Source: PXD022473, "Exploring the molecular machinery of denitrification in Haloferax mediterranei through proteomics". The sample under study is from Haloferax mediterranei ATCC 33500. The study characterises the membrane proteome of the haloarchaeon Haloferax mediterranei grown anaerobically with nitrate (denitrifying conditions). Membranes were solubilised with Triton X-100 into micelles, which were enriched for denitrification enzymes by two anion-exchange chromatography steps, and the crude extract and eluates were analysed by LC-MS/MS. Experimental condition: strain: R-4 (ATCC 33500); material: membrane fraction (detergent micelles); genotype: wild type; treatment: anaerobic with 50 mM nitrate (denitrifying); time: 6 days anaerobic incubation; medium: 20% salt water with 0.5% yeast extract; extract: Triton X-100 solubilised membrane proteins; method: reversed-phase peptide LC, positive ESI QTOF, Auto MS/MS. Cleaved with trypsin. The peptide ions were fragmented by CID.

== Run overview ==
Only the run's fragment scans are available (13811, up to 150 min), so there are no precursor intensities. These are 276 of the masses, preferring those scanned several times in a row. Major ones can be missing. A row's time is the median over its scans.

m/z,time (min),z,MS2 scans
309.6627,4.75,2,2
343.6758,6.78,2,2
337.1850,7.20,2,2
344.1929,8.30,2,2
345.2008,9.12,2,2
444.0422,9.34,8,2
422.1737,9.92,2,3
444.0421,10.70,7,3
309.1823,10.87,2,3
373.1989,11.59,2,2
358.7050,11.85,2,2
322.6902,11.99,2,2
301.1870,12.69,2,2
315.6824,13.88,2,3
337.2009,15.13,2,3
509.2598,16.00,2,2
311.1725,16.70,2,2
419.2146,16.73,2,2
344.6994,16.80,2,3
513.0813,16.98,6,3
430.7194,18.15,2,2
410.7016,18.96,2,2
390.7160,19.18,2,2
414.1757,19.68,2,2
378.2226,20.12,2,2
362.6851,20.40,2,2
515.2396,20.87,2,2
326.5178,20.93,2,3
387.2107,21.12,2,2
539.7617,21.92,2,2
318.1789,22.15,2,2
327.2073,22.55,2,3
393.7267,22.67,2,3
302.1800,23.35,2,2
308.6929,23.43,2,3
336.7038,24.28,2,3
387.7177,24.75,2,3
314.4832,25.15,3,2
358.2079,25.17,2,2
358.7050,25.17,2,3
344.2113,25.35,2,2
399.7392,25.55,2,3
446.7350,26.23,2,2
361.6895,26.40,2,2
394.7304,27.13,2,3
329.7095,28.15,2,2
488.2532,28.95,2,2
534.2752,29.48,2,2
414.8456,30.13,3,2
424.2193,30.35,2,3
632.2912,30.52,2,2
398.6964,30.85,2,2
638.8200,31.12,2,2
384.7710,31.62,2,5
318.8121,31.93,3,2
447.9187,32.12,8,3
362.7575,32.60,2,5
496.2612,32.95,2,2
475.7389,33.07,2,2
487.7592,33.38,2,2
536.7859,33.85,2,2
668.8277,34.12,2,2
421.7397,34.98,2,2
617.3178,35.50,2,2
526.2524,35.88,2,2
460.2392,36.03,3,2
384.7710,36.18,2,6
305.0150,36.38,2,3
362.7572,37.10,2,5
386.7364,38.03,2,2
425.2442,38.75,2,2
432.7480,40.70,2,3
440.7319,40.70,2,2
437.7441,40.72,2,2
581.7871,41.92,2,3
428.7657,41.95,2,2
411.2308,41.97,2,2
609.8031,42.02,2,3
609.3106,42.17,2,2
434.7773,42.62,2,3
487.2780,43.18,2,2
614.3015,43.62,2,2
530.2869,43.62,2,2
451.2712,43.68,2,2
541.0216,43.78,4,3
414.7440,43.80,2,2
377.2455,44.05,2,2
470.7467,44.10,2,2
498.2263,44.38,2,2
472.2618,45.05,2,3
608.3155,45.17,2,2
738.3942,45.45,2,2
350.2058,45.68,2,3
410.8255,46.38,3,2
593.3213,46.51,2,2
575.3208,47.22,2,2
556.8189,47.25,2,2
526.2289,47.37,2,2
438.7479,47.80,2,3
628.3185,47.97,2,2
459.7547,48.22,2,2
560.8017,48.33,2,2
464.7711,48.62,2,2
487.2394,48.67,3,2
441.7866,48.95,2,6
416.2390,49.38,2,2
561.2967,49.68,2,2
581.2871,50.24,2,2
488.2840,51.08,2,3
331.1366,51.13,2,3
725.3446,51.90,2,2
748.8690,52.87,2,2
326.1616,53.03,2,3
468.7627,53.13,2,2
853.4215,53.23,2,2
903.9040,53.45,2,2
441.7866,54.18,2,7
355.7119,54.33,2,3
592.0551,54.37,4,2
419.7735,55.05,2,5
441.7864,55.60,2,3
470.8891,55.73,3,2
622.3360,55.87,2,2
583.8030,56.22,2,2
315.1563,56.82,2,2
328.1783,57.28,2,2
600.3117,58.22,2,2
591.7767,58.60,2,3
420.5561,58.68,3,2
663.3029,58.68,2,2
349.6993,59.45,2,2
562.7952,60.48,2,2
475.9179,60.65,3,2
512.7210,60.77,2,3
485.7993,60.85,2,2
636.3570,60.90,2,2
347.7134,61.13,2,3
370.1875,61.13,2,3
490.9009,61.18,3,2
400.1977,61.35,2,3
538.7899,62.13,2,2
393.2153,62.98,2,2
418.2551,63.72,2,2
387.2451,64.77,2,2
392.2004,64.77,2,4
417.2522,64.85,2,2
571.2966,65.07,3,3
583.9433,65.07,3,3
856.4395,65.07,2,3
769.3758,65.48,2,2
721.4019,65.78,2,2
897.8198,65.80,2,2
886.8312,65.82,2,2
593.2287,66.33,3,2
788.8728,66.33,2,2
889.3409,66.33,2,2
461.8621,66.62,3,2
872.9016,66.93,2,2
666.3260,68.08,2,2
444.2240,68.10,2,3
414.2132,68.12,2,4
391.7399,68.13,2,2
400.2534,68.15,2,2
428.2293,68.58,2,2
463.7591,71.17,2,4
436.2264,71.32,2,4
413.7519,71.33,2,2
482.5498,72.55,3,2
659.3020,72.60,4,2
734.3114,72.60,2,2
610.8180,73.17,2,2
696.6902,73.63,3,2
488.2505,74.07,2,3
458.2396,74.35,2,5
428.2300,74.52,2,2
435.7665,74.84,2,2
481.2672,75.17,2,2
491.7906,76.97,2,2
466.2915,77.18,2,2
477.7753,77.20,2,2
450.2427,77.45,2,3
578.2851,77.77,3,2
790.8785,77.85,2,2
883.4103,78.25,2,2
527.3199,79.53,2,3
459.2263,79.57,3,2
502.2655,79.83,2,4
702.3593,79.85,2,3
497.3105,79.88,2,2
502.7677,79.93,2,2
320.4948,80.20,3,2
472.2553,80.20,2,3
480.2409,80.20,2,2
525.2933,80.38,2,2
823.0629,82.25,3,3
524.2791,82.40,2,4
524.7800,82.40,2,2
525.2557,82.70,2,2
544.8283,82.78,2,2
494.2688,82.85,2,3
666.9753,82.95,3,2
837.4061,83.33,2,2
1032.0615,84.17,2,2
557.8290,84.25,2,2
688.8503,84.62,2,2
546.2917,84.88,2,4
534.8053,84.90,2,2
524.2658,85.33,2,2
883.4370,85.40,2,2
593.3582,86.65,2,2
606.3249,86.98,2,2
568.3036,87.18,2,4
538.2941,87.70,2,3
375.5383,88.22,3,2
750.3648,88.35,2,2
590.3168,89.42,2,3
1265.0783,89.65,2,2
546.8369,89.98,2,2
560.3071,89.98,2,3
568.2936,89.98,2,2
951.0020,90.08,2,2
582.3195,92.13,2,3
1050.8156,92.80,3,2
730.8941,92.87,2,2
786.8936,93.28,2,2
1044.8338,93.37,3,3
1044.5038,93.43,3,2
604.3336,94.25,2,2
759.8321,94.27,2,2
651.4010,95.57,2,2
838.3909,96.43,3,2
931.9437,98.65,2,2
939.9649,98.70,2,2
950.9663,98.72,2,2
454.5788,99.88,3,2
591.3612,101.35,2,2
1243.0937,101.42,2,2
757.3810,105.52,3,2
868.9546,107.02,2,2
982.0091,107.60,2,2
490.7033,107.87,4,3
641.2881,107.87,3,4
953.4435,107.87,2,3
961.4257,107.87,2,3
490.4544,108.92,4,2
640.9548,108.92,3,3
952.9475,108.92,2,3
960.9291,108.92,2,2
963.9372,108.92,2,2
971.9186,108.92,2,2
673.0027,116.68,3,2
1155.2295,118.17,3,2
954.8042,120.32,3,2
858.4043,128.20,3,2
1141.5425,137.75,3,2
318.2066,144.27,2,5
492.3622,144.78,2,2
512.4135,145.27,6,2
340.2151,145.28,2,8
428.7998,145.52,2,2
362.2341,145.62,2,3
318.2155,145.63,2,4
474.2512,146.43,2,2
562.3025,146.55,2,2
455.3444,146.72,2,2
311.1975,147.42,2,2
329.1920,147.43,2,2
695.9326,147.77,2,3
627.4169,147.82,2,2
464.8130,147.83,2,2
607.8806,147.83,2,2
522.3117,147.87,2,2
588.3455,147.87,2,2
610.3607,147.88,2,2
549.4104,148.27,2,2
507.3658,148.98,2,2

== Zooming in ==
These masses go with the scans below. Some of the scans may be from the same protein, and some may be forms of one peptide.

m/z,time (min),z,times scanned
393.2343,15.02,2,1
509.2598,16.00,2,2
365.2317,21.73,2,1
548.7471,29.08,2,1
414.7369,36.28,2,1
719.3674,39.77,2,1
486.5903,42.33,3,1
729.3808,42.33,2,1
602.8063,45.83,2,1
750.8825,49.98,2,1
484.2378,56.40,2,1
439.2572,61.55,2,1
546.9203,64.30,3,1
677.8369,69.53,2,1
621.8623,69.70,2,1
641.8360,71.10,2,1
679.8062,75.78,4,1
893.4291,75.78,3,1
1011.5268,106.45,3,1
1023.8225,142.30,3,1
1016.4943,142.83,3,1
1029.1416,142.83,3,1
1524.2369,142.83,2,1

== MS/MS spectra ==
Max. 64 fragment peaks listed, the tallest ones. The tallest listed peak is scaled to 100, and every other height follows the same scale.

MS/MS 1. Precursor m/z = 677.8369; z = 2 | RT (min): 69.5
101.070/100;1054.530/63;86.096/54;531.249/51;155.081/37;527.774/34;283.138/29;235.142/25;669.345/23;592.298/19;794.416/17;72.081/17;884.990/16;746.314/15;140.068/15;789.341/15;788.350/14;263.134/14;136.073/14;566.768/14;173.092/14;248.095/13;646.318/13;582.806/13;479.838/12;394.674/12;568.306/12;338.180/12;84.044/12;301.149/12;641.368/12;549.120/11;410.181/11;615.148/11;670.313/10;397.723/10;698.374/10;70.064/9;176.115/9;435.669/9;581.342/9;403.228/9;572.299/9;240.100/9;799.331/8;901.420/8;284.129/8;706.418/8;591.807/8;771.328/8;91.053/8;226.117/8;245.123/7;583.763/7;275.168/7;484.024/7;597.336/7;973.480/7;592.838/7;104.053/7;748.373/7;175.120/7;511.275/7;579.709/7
Assignment: ATQPYPFFVER - fairly high
Fragment ions: 70.064 [P immonium], 72.081 [V immonium], 84.044 [E-18 immonium], 101.070 [Q immonium], 136.073 [Y immonium], 155.081 [b2-18], 173.092 [b2], 175.120 [y1], 283.138 [b3-18], 284.129 [b3-17], 301.149 [b3], 403.228 [y3], 527.774 [y8^2], 582.806 [y9-18^2], 591.807 [y9^2], 788.350 [b7-17], 794.416 [y6], 1054.530 [y8]

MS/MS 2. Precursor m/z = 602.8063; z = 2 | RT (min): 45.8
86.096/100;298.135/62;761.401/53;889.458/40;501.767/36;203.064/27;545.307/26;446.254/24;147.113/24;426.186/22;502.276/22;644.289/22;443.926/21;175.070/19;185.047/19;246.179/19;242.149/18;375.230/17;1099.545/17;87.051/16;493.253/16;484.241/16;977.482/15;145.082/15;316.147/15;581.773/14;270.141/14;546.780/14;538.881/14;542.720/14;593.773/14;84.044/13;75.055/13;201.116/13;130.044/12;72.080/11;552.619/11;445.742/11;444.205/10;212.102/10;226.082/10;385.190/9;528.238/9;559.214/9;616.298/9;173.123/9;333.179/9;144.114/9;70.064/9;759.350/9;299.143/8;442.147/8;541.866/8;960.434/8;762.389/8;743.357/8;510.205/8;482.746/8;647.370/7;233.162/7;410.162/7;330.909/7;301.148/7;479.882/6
Assignment: DSLQDTVAEVK - high
Fragment ions: 72.080 [V immonium], 84.044 [E-18 immonium], 86.096 [L/I immonium], 147.113 [y1], 175.070 [a2], 203.064 [b2], 242.149 [internal LQ], 246.179 [y2], 298.135 [b3-18], 316.147 [b3], 375.230 [y3], 444.205 [b4], 446.254 [y4], 493.253 [y9-17^2], 501.767 [y9^2], 759.350 [b7], 761.401 [y7], 889.458 [y8]

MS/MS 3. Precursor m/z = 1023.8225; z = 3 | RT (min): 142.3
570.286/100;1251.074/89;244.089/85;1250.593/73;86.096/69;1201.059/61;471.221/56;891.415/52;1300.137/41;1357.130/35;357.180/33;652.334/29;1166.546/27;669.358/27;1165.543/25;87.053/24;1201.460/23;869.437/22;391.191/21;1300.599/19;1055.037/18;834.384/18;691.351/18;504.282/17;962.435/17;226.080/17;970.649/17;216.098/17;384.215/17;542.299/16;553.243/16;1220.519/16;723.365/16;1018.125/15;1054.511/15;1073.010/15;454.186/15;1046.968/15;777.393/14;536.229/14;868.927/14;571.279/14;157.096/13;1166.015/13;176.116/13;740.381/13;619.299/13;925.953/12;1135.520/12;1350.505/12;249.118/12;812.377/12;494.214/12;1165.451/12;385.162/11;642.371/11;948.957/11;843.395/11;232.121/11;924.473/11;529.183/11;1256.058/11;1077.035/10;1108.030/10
Assignment: NELNVVADAFTAGAVELIEEAGGSADLSER, carrying a sodium ion in place of a proton (+21.982 Da) at an undetermined site - low
Fragment ions: 86.096 [L/I immonium], 216.098 [a2], 226.080 [b2-18], 244.089 [b2], 357.180 [b3], 391.191 [y3], 454.186 [b4-17], 471.221 [b4], 504.282 [y4], 570.286 [b5], 619.299 [y5], 652.334 [b6-17], 669.358 [b6], 723.365 [b7-17], 740.381 [b7], 834.384 [y8], 891.415 [y9], 962.435 [y10], 1108.030 [y22^2], 1165.543 [y23^2], 1201.059 [y24^2], 1220.519 [y12], 1250.593 [y25^2], 1300.137 [y26^2], 1357.130 [y27^2]

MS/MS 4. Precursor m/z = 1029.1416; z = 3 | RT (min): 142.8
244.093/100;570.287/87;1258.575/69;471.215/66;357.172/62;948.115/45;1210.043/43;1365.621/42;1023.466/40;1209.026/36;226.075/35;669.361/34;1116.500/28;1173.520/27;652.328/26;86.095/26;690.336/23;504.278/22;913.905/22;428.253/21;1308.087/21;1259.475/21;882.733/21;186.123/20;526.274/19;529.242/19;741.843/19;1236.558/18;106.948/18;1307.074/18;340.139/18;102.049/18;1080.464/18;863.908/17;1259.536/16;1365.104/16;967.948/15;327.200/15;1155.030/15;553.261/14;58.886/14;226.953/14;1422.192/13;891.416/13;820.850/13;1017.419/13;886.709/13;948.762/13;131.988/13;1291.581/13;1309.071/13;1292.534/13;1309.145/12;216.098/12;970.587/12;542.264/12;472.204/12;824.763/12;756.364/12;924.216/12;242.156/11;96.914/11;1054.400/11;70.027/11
Assignment: NELNVVADAFTAGAVELIEEAGGSADLSER and a calcium ion in place of two protons (+37.947 Da), position not fixed by the fragments - low
Fragment ions: 86.095 [L/I immonium], 216.098 [a2], 244.093 [b2], 327.200 [internal LNV], 357.172 [b3], 471.215 [b4], 504.278 [y4], 553.261 [b5-17], 570.287 [b5], 652.328 [b6-17], 669.361 [b6], 690.336 [y6], 891.416 [y9], 948.115 [y28^3], 1023.466 [parent-17^3], 1173.520 [y23^2], 1209.026 [y24^2], 1258.575 [y25^2], 1308.087 [y26^2]

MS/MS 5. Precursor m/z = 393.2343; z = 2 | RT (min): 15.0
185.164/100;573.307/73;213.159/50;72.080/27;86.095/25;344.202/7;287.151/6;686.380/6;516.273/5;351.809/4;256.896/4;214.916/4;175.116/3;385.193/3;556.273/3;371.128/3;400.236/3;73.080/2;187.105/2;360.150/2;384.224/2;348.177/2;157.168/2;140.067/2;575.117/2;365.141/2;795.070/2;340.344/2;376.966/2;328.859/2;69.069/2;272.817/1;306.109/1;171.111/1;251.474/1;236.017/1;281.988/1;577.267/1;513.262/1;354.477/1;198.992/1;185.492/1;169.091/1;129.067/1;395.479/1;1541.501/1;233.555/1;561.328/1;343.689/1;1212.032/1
Assignment: VIGGGQVR - low
Fragment ions: 72.080 [V immonium], 86.095 [L/I immonium], 175.116 [y1], 185.164 [a2], 213.159 [b2], 384.224 [b5], 556.273 [y6-17], 573.307 [y6]

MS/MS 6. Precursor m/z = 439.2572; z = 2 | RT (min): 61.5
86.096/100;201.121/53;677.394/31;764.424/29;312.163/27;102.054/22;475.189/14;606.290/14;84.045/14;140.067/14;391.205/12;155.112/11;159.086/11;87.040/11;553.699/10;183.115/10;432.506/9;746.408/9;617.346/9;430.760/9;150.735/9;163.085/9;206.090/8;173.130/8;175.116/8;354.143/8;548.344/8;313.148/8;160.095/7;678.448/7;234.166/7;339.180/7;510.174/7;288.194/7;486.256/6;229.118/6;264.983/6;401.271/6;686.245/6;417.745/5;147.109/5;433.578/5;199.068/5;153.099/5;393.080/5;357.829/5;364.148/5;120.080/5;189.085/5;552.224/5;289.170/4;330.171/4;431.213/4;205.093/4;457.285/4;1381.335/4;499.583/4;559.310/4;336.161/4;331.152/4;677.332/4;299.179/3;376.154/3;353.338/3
Assignment: LSEFLLR - fairly high
Fragment ions: 84.045 [E-18 immonium], 86.096 [L/I immonium], 102.054 [E immonium], 120.080 [F immonium], 173.130 [a2], 175.116 [y1], 183.115 [b2-18], 201.121 [b2], 364.148 [internal SEF], 548.344 [y4], 677.394 [y5], 746.408 [y6-18], 764.424 [y6]

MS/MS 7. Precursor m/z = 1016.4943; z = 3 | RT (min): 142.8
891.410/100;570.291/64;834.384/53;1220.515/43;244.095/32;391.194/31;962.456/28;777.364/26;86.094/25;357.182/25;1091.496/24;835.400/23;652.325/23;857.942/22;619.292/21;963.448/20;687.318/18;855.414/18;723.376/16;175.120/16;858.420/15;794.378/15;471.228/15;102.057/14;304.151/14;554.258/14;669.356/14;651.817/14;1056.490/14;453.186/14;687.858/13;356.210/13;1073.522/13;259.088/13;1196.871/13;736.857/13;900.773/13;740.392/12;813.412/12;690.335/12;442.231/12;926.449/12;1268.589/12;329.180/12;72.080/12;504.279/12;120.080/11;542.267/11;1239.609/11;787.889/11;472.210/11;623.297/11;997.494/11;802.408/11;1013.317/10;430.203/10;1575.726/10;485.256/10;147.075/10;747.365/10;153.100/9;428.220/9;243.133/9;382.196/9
Assignment: NELNVVADAFTAGAVELIEEAGGSADLSER - high
Fragment ions: 72.080 [V immonium], 86.094 [L/I immonium], 120.080 [F immonium], 175.120 [y1], 243.133 [internal EL], 244.095 [b2], 329.180 [a3], 357.182 [b3], 391.194 [y3], 471.228 [b4], 504.279 [y4], 570.291 [b5], 652.325 [b6-17], 669.356 [b6], 690.335 [y6], 723.376 [b7-17], 740.392 [b7], 777.364 [y7], 834.384 [y8], 855.414 [b8], 891.410 [y9], 926.449 [b9], 962.456 [y10], 1056.490 [b10-17], 1073.522 [b10], 1091.496 [y11], 1220.515 [y12], 1239.609 [y25^2], 1575.726 [y15]

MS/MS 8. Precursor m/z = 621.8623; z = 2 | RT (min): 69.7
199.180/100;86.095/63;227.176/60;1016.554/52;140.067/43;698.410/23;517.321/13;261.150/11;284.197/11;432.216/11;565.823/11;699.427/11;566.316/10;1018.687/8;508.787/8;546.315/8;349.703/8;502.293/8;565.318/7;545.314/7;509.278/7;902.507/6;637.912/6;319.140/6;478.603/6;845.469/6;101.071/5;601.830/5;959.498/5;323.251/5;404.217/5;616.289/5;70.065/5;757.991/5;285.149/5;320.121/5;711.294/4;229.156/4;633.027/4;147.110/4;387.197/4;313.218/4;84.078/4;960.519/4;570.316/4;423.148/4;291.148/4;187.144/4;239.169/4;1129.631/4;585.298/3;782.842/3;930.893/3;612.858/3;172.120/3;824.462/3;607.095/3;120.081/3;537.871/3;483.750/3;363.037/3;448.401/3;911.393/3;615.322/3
Assignment: IIGGGFPVGAIGGK - fairly high
Fragment ions: 70.065 [P immonium], 86.095 [L/I immonium], 120.081 [F immonium], 199.180 [a2], 227.176 [b2], 284.197 [b3], 319.140 [internal GGGF], 502.293 [y6], 508.787 [y12^2], 545.314 [b6], 565.318 [y13^2], 612.858 [parent-18^2], 698.410 [y8], 902.507 [y10], 1016.554 [y12], 1129.631 [y13]

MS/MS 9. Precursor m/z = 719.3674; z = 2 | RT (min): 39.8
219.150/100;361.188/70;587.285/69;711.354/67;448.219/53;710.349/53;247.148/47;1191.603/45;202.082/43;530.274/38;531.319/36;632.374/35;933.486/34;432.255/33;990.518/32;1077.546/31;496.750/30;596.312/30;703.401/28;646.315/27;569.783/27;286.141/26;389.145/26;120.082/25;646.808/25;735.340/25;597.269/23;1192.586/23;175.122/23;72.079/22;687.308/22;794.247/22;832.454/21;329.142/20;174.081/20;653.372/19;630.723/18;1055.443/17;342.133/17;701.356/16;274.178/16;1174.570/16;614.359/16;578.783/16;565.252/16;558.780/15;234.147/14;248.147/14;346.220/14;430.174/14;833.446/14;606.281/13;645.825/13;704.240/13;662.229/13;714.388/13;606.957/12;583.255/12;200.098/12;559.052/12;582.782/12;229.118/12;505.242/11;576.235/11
Assignment: FVNSGTEATVSAVR - high
Fragment ions: 72.079 [V immonium], 120.082 [F immonium], 175.122 [y1], 202.082 [internal NS], 219.150 [a2], 247.148 [b2], 361.188 [b3], 432.255 [y4], 448.219 [b4], 505.242 [b5], 530.274 [y11-18^2], 531.319 [y5], 596.312 [y12^2], 606.281 [b6], 614.359 [y6-18], 632.374 [y6], 645.825 [y13^2], 703.401 [y7], 735.340 [b7], 832.454 [y8], 933.486 [y9], 990.518 [y10], 1077.546 [y11], 1174.570 [y12-17], 1191.603 [y12]

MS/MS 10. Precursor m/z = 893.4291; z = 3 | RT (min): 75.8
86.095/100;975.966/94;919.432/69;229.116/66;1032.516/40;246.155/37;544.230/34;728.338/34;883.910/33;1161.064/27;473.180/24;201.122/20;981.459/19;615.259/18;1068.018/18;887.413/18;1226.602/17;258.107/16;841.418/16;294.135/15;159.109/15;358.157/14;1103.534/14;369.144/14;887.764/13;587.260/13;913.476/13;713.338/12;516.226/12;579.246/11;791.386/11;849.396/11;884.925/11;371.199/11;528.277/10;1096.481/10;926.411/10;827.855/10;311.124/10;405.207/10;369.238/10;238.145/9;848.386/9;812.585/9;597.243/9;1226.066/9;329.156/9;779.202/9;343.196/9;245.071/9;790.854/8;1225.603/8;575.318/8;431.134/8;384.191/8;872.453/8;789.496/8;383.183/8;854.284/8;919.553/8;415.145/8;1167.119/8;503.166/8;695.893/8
Assignment: LDEDAALLAADGVAEKDGDAYTIDAR - high
Fragment ions: 86.095 [L/I immonium], 201.122 [a2], 229.116 [b2], 246.155 [y2], 258.107 [internal DAA], 358.157 [b3], 405.207 [y7^2], 431.134 [internal DEDA], 473.180 [b4], 516.226 [a5], 544.230 [b5], 575.318 [y5], 587.260 [a6], 597.243 [b6-18], 615.259 [b6], 728.338 [b7], 791.386 [y7-18], 841.418 [b8], 848.386 [y16^2], 849.396 [b17^2], 883.910 [y17^2], 887.413 [parent-18^3], 887.764 [parent-17^3], 919.432 [y18^2], 926.411 [b19-18^2], 975.966 [y19^2], 981.459 [y9], 1032.516 [y20^2], 1068.018 [y21^2], 1096.481 [y10], 1103.534 [y22^2], 1161.064 [y23^2], 1225.603 [y24^2]

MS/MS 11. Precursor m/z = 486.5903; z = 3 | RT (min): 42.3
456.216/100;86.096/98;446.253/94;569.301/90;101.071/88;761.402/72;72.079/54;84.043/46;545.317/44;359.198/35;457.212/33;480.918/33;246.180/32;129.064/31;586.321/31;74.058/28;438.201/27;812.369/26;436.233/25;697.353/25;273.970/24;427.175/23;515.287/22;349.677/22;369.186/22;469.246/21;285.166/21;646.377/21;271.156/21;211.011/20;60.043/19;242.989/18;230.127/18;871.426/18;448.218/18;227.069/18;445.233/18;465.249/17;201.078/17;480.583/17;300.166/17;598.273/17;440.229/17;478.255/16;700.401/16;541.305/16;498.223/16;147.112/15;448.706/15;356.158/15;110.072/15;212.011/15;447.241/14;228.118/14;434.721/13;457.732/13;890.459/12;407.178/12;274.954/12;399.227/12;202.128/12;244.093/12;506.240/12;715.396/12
Against scan 2, the neutral mass is about 253.15 Da heavier. The peaks in common include that scan's y1, y2, y4 and y7. Shifted by that mass: scan 2's b2 to 456.216 (b4 here), b3 to 569.301 (b5 here), b4 to 697.353 (b6 here).
Assignment: RPDSLQDTVAEVK - high
Fragment ions: 60.043 [S immonium], 72.079 [V immonium], 84.043 [E-18 immonium], 86.096 [L/I immonium], 101.071 [Q immonium], 147.112 [y1], 244.093 [internal QD], 246.180 [y2], 369.186 [b3], 436.233 [y8-18^2], 438.201 [b4-18], 445.233 [y8^2], 446.253 [y4], 448.218 [b8-18^2], 448.706 [b8-17^2], 456.216 [b4], 457.212 [b8^2], 480.583 [parent-18^3], 480.918 [parent-17^3], 541.305 [a5], 569.301 [b5], 598.273 [b11-17^2], 646.377 [y6], 697.353 [b6], 761.402 [y7]

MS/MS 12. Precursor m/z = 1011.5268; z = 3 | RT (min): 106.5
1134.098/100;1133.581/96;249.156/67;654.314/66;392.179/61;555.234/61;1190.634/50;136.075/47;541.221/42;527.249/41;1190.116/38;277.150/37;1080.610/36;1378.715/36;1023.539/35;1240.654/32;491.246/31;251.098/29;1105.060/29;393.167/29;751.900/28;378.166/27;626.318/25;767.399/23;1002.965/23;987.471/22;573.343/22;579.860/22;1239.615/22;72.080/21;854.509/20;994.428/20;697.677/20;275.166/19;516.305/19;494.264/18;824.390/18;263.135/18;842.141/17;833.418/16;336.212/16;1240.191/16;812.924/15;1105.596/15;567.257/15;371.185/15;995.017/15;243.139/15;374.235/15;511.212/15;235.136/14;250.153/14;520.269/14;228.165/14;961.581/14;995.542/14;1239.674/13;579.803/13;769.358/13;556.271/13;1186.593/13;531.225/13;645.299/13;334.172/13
Assignment: YIDYVLGYGPLLYGHDIPEPIQAAVQK - high
Fragment ions: 72.080 [V immonium], 136.075 [Y immonium], 249.156 [a2], 263.135 [internal YV], 275.166 [y2], 277.150 [b2], 334.172 [internal LGY], 374.235 [y3], 392.179 [b3], 491.246 [internal IDYV], 516.305 [y5], 555.234 [b4], 654.314 [b5], 751.900 [y14^2], 767.399 [b6], 833.418 [y15^2], 854.509 [y8], 987.471 [b8], 995.017 [y18^2], 1023.539 [y19^2], 1080.610 [y10], 1105.060 [y20^2], 1133.581 [y21^2], 1190.116 [y22^2], 1239.674 [y23^2], 1378.715 [y25^2]

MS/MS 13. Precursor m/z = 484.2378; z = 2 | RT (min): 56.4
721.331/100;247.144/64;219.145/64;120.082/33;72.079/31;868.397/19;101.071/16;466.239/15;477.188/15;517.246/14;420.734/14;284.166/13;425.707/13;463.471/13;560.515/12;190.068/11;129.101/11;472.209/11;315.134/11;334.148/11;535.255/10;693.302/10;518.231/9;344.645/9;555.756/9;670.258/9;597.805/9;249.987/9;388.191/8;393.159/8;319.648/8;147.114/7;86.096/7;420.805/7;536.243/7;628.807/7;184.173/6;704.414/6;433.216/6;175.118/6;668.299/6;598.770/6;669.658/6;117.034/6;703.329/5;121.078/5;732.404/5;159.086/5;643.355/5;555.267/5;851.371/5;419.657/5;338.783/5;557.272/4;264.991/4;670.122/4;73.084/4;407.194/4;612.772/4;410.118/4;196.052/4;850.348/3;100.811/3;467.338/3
Assignment: VFWQEMK - high
Fragment ions: 72.079 [V immonium], 73.084 [V immonium iso1], 101.071 [Q immonium], 120.082 [F immonium], 129.101 [y1-18], 147.114 [y1], 219.145 [a2], 247.144 [b2], 407.194 [y3], 433.216 [b3], 517.246 [y4-18], 518.231 [y4-17], 535.255 [y4], 703.329 [y5-18], 721.331 [y5], 851.371 [y6-17], 868.397 [y6]

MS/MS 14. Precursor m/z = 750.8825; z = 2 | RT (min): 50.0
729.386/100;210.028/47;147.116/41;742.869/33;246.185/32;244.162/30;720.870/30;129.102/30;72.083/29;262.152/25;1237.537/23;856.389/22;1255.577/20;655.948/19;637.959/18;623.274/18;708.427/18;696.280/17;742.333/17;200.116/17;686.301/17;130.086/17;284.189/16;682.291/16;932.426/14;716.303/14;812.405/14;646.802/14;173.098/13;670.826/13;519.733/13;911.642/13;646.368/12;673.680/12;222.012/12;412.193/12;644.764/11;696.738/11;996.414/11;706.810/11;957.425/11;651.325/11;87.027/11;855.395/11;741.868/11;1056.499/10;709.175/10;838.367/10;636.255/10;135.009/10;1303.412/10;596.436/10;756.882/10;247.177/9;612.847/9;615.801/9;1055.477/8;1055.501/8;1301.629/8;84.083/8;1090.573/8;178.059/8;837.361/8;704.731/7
Assignment: (+43.01)-RPDSLQDTVAEVK - low
Fragment ions: 72.083 [V immonium], 129.102 [y1-18], 130.086 [y1-17], 200.116 [b1], 246.185 [y2], 412.193 [b3], 519.733 [b9-17^2], 646.368 [y6], 651.325 [y12^2], 741.868 [parent-18^2], 838.367 [b7-17], 855.395 [b7], 1055.501 [b9], 1056.499 [b9 iso1], 1255.577 [b11], 1301.629 [y12]

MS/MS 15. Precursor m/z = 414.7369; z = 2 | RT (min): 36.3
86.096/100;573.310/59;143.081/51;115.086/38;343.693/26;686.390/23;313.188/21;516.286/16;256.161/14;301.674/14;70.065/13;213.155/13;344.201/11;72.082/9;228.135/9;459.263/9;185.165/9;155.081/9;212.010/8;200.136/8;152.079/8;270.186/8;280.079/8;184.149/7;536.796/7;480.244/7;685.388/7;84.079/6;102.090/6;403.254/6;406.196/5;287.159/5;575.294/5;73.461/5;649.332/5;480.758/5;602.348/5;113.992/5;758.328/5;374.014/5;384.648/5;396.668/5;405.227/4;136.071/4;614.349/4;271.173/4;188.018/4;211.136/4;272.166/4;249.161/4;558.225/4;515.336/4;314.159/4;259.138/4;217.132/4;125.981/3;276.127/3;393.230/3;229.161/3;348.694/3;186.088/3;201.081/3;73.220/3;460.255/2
Assignment: (+43.01)-VIGGGQVR - fairly high
Fragment ions: 72.082 [V immonium], 86.096 [L/I immonium], 115.086 [a1], 143.081 [b1], 186.088 [internal GQ], 228.135 [internal QV], 256.161 [b2], 287.159 [y6^2], 313.188 [b3], 459.263 [y4], 516.286 [y5], 573.310 [y6], 686.390 [y7]

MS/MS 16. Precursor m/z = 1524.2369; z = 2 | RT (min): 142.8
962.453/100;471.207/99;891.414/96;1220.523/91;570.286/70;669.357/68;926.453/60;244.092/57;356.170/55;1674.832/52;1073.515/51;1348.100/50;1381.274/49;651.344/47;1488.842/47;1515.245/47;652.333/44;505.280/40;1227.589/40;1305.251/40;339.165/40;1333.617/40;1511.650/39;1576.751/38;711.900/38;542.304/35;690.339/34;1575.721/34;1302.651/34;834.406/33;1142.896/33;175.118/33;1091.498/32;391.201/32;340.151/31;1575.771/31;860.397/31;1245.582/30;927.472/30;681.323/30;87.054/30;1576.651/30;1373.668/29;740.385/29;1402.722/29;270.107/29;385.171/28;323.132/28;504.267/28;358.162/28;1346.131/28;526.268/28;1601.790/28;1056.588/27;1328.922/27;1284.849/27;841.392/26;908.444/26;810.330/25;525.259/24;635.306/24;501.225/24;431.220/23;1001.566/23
Same neutral mass as scan 7, at another charge and at about the same time. The peaks in common include scan 7's b10, y1, y3, y6, y9, y10, y11 and y12.
Assignment: NELNVVADAFTAGAVELIEEAGGSADLSER - high
Fragment ions: 87.054 [a1], 175.118 [y1], 244.092 [b2], 339.165 [b3-18], 340.151 [b3-17], 391.201 [y3], 570.286 [b5], 651.344 [b6-18], 652.333 [b6-17], 669.357 [b6], 690.339 [y6], 740.385 [b7], 834.406 [y8], 891.414 [y9], 908.444 [b9-18], 926.453 [b9], 962.453 [y10], 1073.515 [b10], 1091.498 [y11], 1220.523 [y12], 1227.589 [b12-18], 1302.651 [b13], 1333.617 [y13], 1373.668 [b14], 1402.722 [y28^2], 1515.245 [parent-18^2], 1575.771 [y15], 1601.790 [b16], 1674.832 [y16]

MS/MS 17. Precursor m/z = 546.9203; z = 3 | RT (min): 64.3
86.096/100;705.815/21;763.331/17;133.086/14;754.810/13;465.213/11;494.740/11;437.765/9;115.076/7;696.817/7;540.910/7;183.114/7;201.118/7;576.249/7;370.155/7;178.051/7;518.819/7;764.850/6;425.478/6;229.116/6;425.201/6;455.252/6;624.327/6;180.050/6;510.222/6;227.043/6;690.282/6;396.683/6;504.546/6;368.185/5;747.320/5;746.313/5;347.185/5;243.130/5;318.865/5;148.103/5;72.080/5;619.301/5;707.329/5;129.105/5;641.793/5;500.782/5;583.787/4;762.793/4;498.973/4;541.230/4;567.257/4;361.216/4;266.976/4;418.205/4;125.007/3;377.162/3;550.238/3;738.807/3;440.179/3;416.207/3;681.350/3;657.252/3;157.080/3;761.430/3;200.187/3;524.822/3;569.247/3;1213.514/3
Assignment: no reliable match

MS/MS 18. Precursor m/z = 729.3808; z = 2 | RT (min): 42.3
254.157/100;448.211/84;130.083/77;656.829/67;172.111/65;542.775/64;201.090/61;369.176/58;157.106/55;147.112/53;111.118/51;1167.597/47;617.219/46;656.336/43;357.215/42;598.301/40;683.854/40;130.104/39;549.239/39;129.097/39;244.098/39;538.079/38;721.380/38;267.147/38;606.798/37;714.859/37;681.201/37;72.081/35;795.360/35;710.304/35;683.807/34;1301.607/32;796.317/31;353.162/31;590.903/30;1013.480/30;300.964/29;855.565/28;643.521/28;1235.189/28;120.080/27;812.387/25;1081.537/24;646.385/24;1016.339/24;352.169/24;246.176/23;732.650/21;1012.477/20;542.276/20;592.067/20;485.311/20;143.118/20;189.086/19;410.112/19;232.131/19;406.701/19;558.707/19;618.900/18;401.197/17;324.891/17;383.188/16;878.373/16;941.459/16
Assignment: RPDSLQDTVAEVK - fairly high
Fragment ions: 72.081 [V immonium], 147.112 [y1], 254.157 [b2], 357.215 [y3-18], 406.701 [b7^2], 448.211 [b8-18^2], 542.276 [b10^2], 606.798 [b11^2], 646.385 [y6], 656.336 [b12^2], 795.360 [b7-17], 812.387 [b7]

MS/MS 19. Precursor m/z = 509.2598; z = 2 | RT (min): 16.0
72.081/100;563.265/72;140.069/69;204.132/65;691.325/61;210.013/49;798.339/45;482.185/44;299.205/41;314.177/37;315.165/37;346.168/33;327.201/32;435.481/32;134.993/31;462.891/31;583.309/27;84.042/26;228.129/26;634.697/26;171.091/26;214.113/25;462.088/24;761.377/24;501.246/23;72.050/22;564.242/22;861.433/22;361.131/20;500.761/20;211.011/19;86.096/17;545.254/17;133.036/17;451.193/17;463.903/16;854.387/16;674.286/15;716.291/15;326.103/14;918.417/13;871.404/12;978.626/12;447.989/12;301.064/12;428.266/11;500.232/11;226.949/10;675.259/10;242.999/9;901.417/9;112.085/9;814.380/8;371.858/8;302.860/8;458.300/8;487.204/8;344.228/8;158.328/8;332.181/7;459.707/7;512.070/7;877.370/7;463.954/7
Assignment: VGGLQC(+57.02)AQGK - fairly high
Fragment ions: 72.081 [V immonium], 86.096 [L/I immonium], 204.132 [y2], 315.165 [y3-17], 327.201 [b4], 346.168 [y6^2], 563.265 [y5], 674.286 [y6-17], 691.325 [y6], 814.380 [b8], 854.387 [b9-17], 861.433 [y8], 871.404 [b9], 901.417 [y9-17]

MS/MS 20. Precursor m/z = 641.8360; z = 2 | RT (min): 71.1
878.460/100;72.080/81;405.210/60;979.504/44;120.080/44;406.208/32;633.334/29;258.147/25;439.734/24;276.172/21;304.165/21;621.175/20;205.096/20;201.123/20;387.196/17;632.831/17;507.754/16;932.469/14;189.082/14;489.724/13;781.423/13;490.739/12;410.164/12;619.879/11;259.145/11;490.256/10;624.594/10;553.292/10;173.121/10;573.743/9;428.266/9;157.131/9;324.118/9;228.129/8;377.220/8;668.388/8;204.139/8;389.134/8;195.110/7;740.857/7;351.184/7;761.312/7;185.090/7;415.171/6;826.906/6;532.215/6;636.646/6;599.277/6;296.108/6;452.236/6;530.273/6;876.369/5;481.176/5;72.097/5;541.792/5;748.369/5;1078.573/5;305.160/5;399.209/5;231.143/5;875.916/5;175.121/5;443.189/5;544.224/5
Assignment: FGVTPDITTFGK - high
Fragment ions: 72.080 [V immonium], 120.080 [F immonium], 201.123 [internal VT], 205.096 [b2], 276.172 [a3], 304.165 [b3], 387.196 [b4-18], 405.210 [b4], 439.734 [y8^2], 490.256 [y9^2], 553.292 [y5], 599.277 [b6-18], 632.831 [parent-18^2], 878.460 [y8], 932.469 [b9], 979.504 [y9], 1078.573 [y10]

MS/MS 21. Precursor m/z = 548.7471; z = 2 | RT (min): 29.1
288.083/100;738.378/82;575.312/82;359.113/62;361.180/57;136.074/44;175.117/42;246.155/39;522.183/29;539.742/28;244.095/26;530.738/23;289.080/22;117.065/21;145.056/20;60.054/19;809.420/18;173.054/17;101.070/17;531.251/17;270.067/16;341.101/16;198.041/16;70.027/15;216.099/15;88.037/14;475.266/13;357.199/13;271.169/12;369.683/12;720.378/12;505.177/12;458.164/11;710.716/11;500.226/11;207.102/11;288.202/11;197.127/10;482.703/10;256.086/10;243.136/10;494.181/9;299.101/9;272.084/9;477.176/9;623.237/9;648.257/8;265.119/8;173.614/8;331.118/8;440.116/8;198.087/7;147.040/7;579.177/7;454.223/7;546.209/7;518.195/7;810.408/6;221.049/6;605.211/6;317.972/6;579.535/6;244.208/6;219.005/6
Assignment: DGDAYTIDAR - high
Fragment ions: 88.037 [D immonium], 136.074 [Y immonium], 173.054 [b2], 175.117 [y1], 246.155 [y2], 265.119 [internal YT], 270.067 [b3-18], 288.083 [b3], 359.113 [b4], 361.180 [y3], 522.183 [b5], 539.742 [parent-18^2], 575.312 [y5], 605.211 [b6-18], 623.237 [b6], 720.378 [y6-18], 738.378 [y6], 809.420 [y7]

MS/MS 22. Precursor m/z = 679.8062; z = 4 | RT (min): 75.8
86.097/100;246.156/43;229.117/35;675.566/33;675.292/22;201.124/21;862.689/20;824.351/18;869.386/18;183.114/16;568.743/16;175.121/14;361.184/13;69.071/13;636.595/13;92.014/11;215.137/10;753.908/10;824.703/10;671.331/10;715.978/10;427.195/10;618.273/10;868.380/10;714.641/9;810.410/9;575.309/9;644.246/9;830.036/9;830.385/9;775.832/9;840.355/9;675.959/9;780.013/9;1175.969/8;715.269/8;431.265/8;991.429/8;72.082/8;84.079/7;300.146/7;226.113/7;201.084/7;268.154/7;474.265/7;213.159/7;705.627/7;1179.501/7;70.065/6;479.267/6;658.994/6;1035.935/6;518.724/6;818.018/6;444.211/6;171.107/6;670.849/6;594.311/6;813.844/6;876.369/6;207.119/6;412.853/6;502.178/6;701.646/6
Assignment: LDEDAALLAADGVAEKDGDAYTIDAR plus a calcium ion in place of two protons (+37.947 Da), site not determined - low
Fragment ions: 72.082 [V immonium], 84.079 [K-17 immonium], 86.097 [L/I immonium], 175.121 [y1], 201.124 [a2], 229.117 [b2], 246.156 [y2], 361.184 [y3], 474.265 [y4], 575.309 [y5], 675.566 [parent-17^4], 830.036 [y24^3], 868.380 [b17^2]

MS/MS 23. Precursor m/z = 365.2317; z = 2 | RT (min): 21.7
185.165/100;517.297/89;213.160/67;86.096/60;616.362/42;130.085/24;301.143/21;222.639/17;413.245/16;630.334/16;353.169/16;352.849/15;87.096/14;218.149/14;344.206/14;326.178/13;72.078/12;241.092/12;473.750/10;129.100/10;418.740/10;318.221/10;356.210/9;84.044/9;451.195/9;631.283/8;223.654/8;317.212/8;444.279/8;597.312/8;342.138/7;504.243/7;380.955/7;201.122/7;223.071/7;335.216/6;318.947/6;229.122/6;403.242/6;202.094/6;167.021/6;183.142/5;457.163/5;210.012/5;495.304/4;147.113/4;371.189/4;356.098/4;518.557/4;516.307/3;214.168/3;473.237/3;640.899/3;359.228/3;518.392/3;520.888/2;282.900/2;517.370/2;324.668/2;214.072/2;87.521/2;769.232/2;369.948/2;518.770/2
Assignment: LVAEVAK - fairly high
Fragment ions: 72.078 [V immonium], 84.044 [E-18 immonium], 86.096 [L/I immonium], 130.085 [y1-17], 147.113 [y1], 185.165 [a2], 201.122 [y2-17], 213.160 [b2], 218.149 [y2], 413.245 [b4], 517.297 [y5], 616.362 [y6]

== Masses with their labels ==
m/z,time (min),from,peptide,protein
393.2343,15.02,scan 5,VIGGGQVR (only a guess),"rplO, if the peptide is right"
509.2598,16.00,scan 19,VGGLQC(+57.02)AQGK,hemL
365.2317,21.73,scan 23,LVAEVAK,Acetyltransferase (M0IR97)
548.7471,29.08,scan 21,DGDAYTIDAR,rplO
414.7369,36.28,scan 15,(+43.01)-VIGGGQVR,rplO
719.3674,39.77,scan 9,FVNSGTEATVSAVR,hemL
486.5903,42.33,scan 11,RPDSLQDTVAEVK,rplO
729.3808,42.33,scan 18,RPDSLQDTVAEVK,rplO
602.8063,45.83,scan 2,DSLQDTVAEVK,rplO
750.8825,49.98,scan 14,(+43.01)-RPDSLQDTVAEVK (only a guess),"rplO, if the peptide is right"
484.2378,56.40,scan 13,VFWQEMK,hemL
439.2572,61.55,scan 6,LSEFLLR,Acetyltransferase (M0IR97)
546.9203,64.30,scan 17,unknown,-
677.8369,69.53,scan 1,ATQPYPFFVER,hemL
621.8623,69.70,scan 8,IIGGGFPVGAIGGK,hemL
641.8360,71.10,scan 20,FGVTPDITTFGK,hemL
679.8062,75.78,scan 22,"LDEDAALLAADGVAEKDGDAYTIDAR, carrying a calcium ion in place of two protons (+37.947 Da) at an undetermined site (only a guess)","rplO, if the peptide is right"
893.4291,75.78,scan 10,LDEDAALLAADGVAEKDGDAYTIDAR,rplO
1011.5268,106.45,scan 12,YIDYVLGYGPLLYGHDIPEPIQAAVQK,hemL
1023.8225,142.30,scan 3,"NELNVVADAFTAGAVELIEEAGGSADLSER plus a sodium ion in place of a proton (+21.982 Da), site not determined (only a guess)","rplO, if the peptide is right"
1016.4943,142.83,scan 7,NELNVVADAFTAGAVELIEEAGGSADLSER,rplO
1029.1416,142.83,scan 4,NELNVVADAFTAGAVELIEEAGGSADLSER with a calcium ion in place of two protons (+37.947 Da); the site is not settled (only a guess),"rplO, if the peptide is right"
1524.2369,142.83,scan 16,NELNVVADAFTAGAVELIEEAGGSADLSER,rplO

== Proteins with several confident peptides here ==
- Scans 1, 8, 9, 12, 13, 19 and 20: 7 peptides of Glutamate-1-semialdehyde 2,1-aminomutase (hemL, I3R0S2). These scans cover residues 27-37, 51-77, 111-124, 242-277 and 403-409 of its 445 residues.
- Scans 2, 7, 10, 11, 15, 16, 18 and 21: 6 peptides of Large ribosomal subunit protein uL15 (rplO, I3R7N7). These scans cover residues 54-66, 70-95 and 109-146 of its 168 residues. Scans 3, 4, 5, 14 and 22 may belong here too.
- Scans 6 and 23: 2 peptides of Acetyltransferase (C439_15389, M0IR97). These scans cover residues 84-90 and 146-152 of its 152 residues.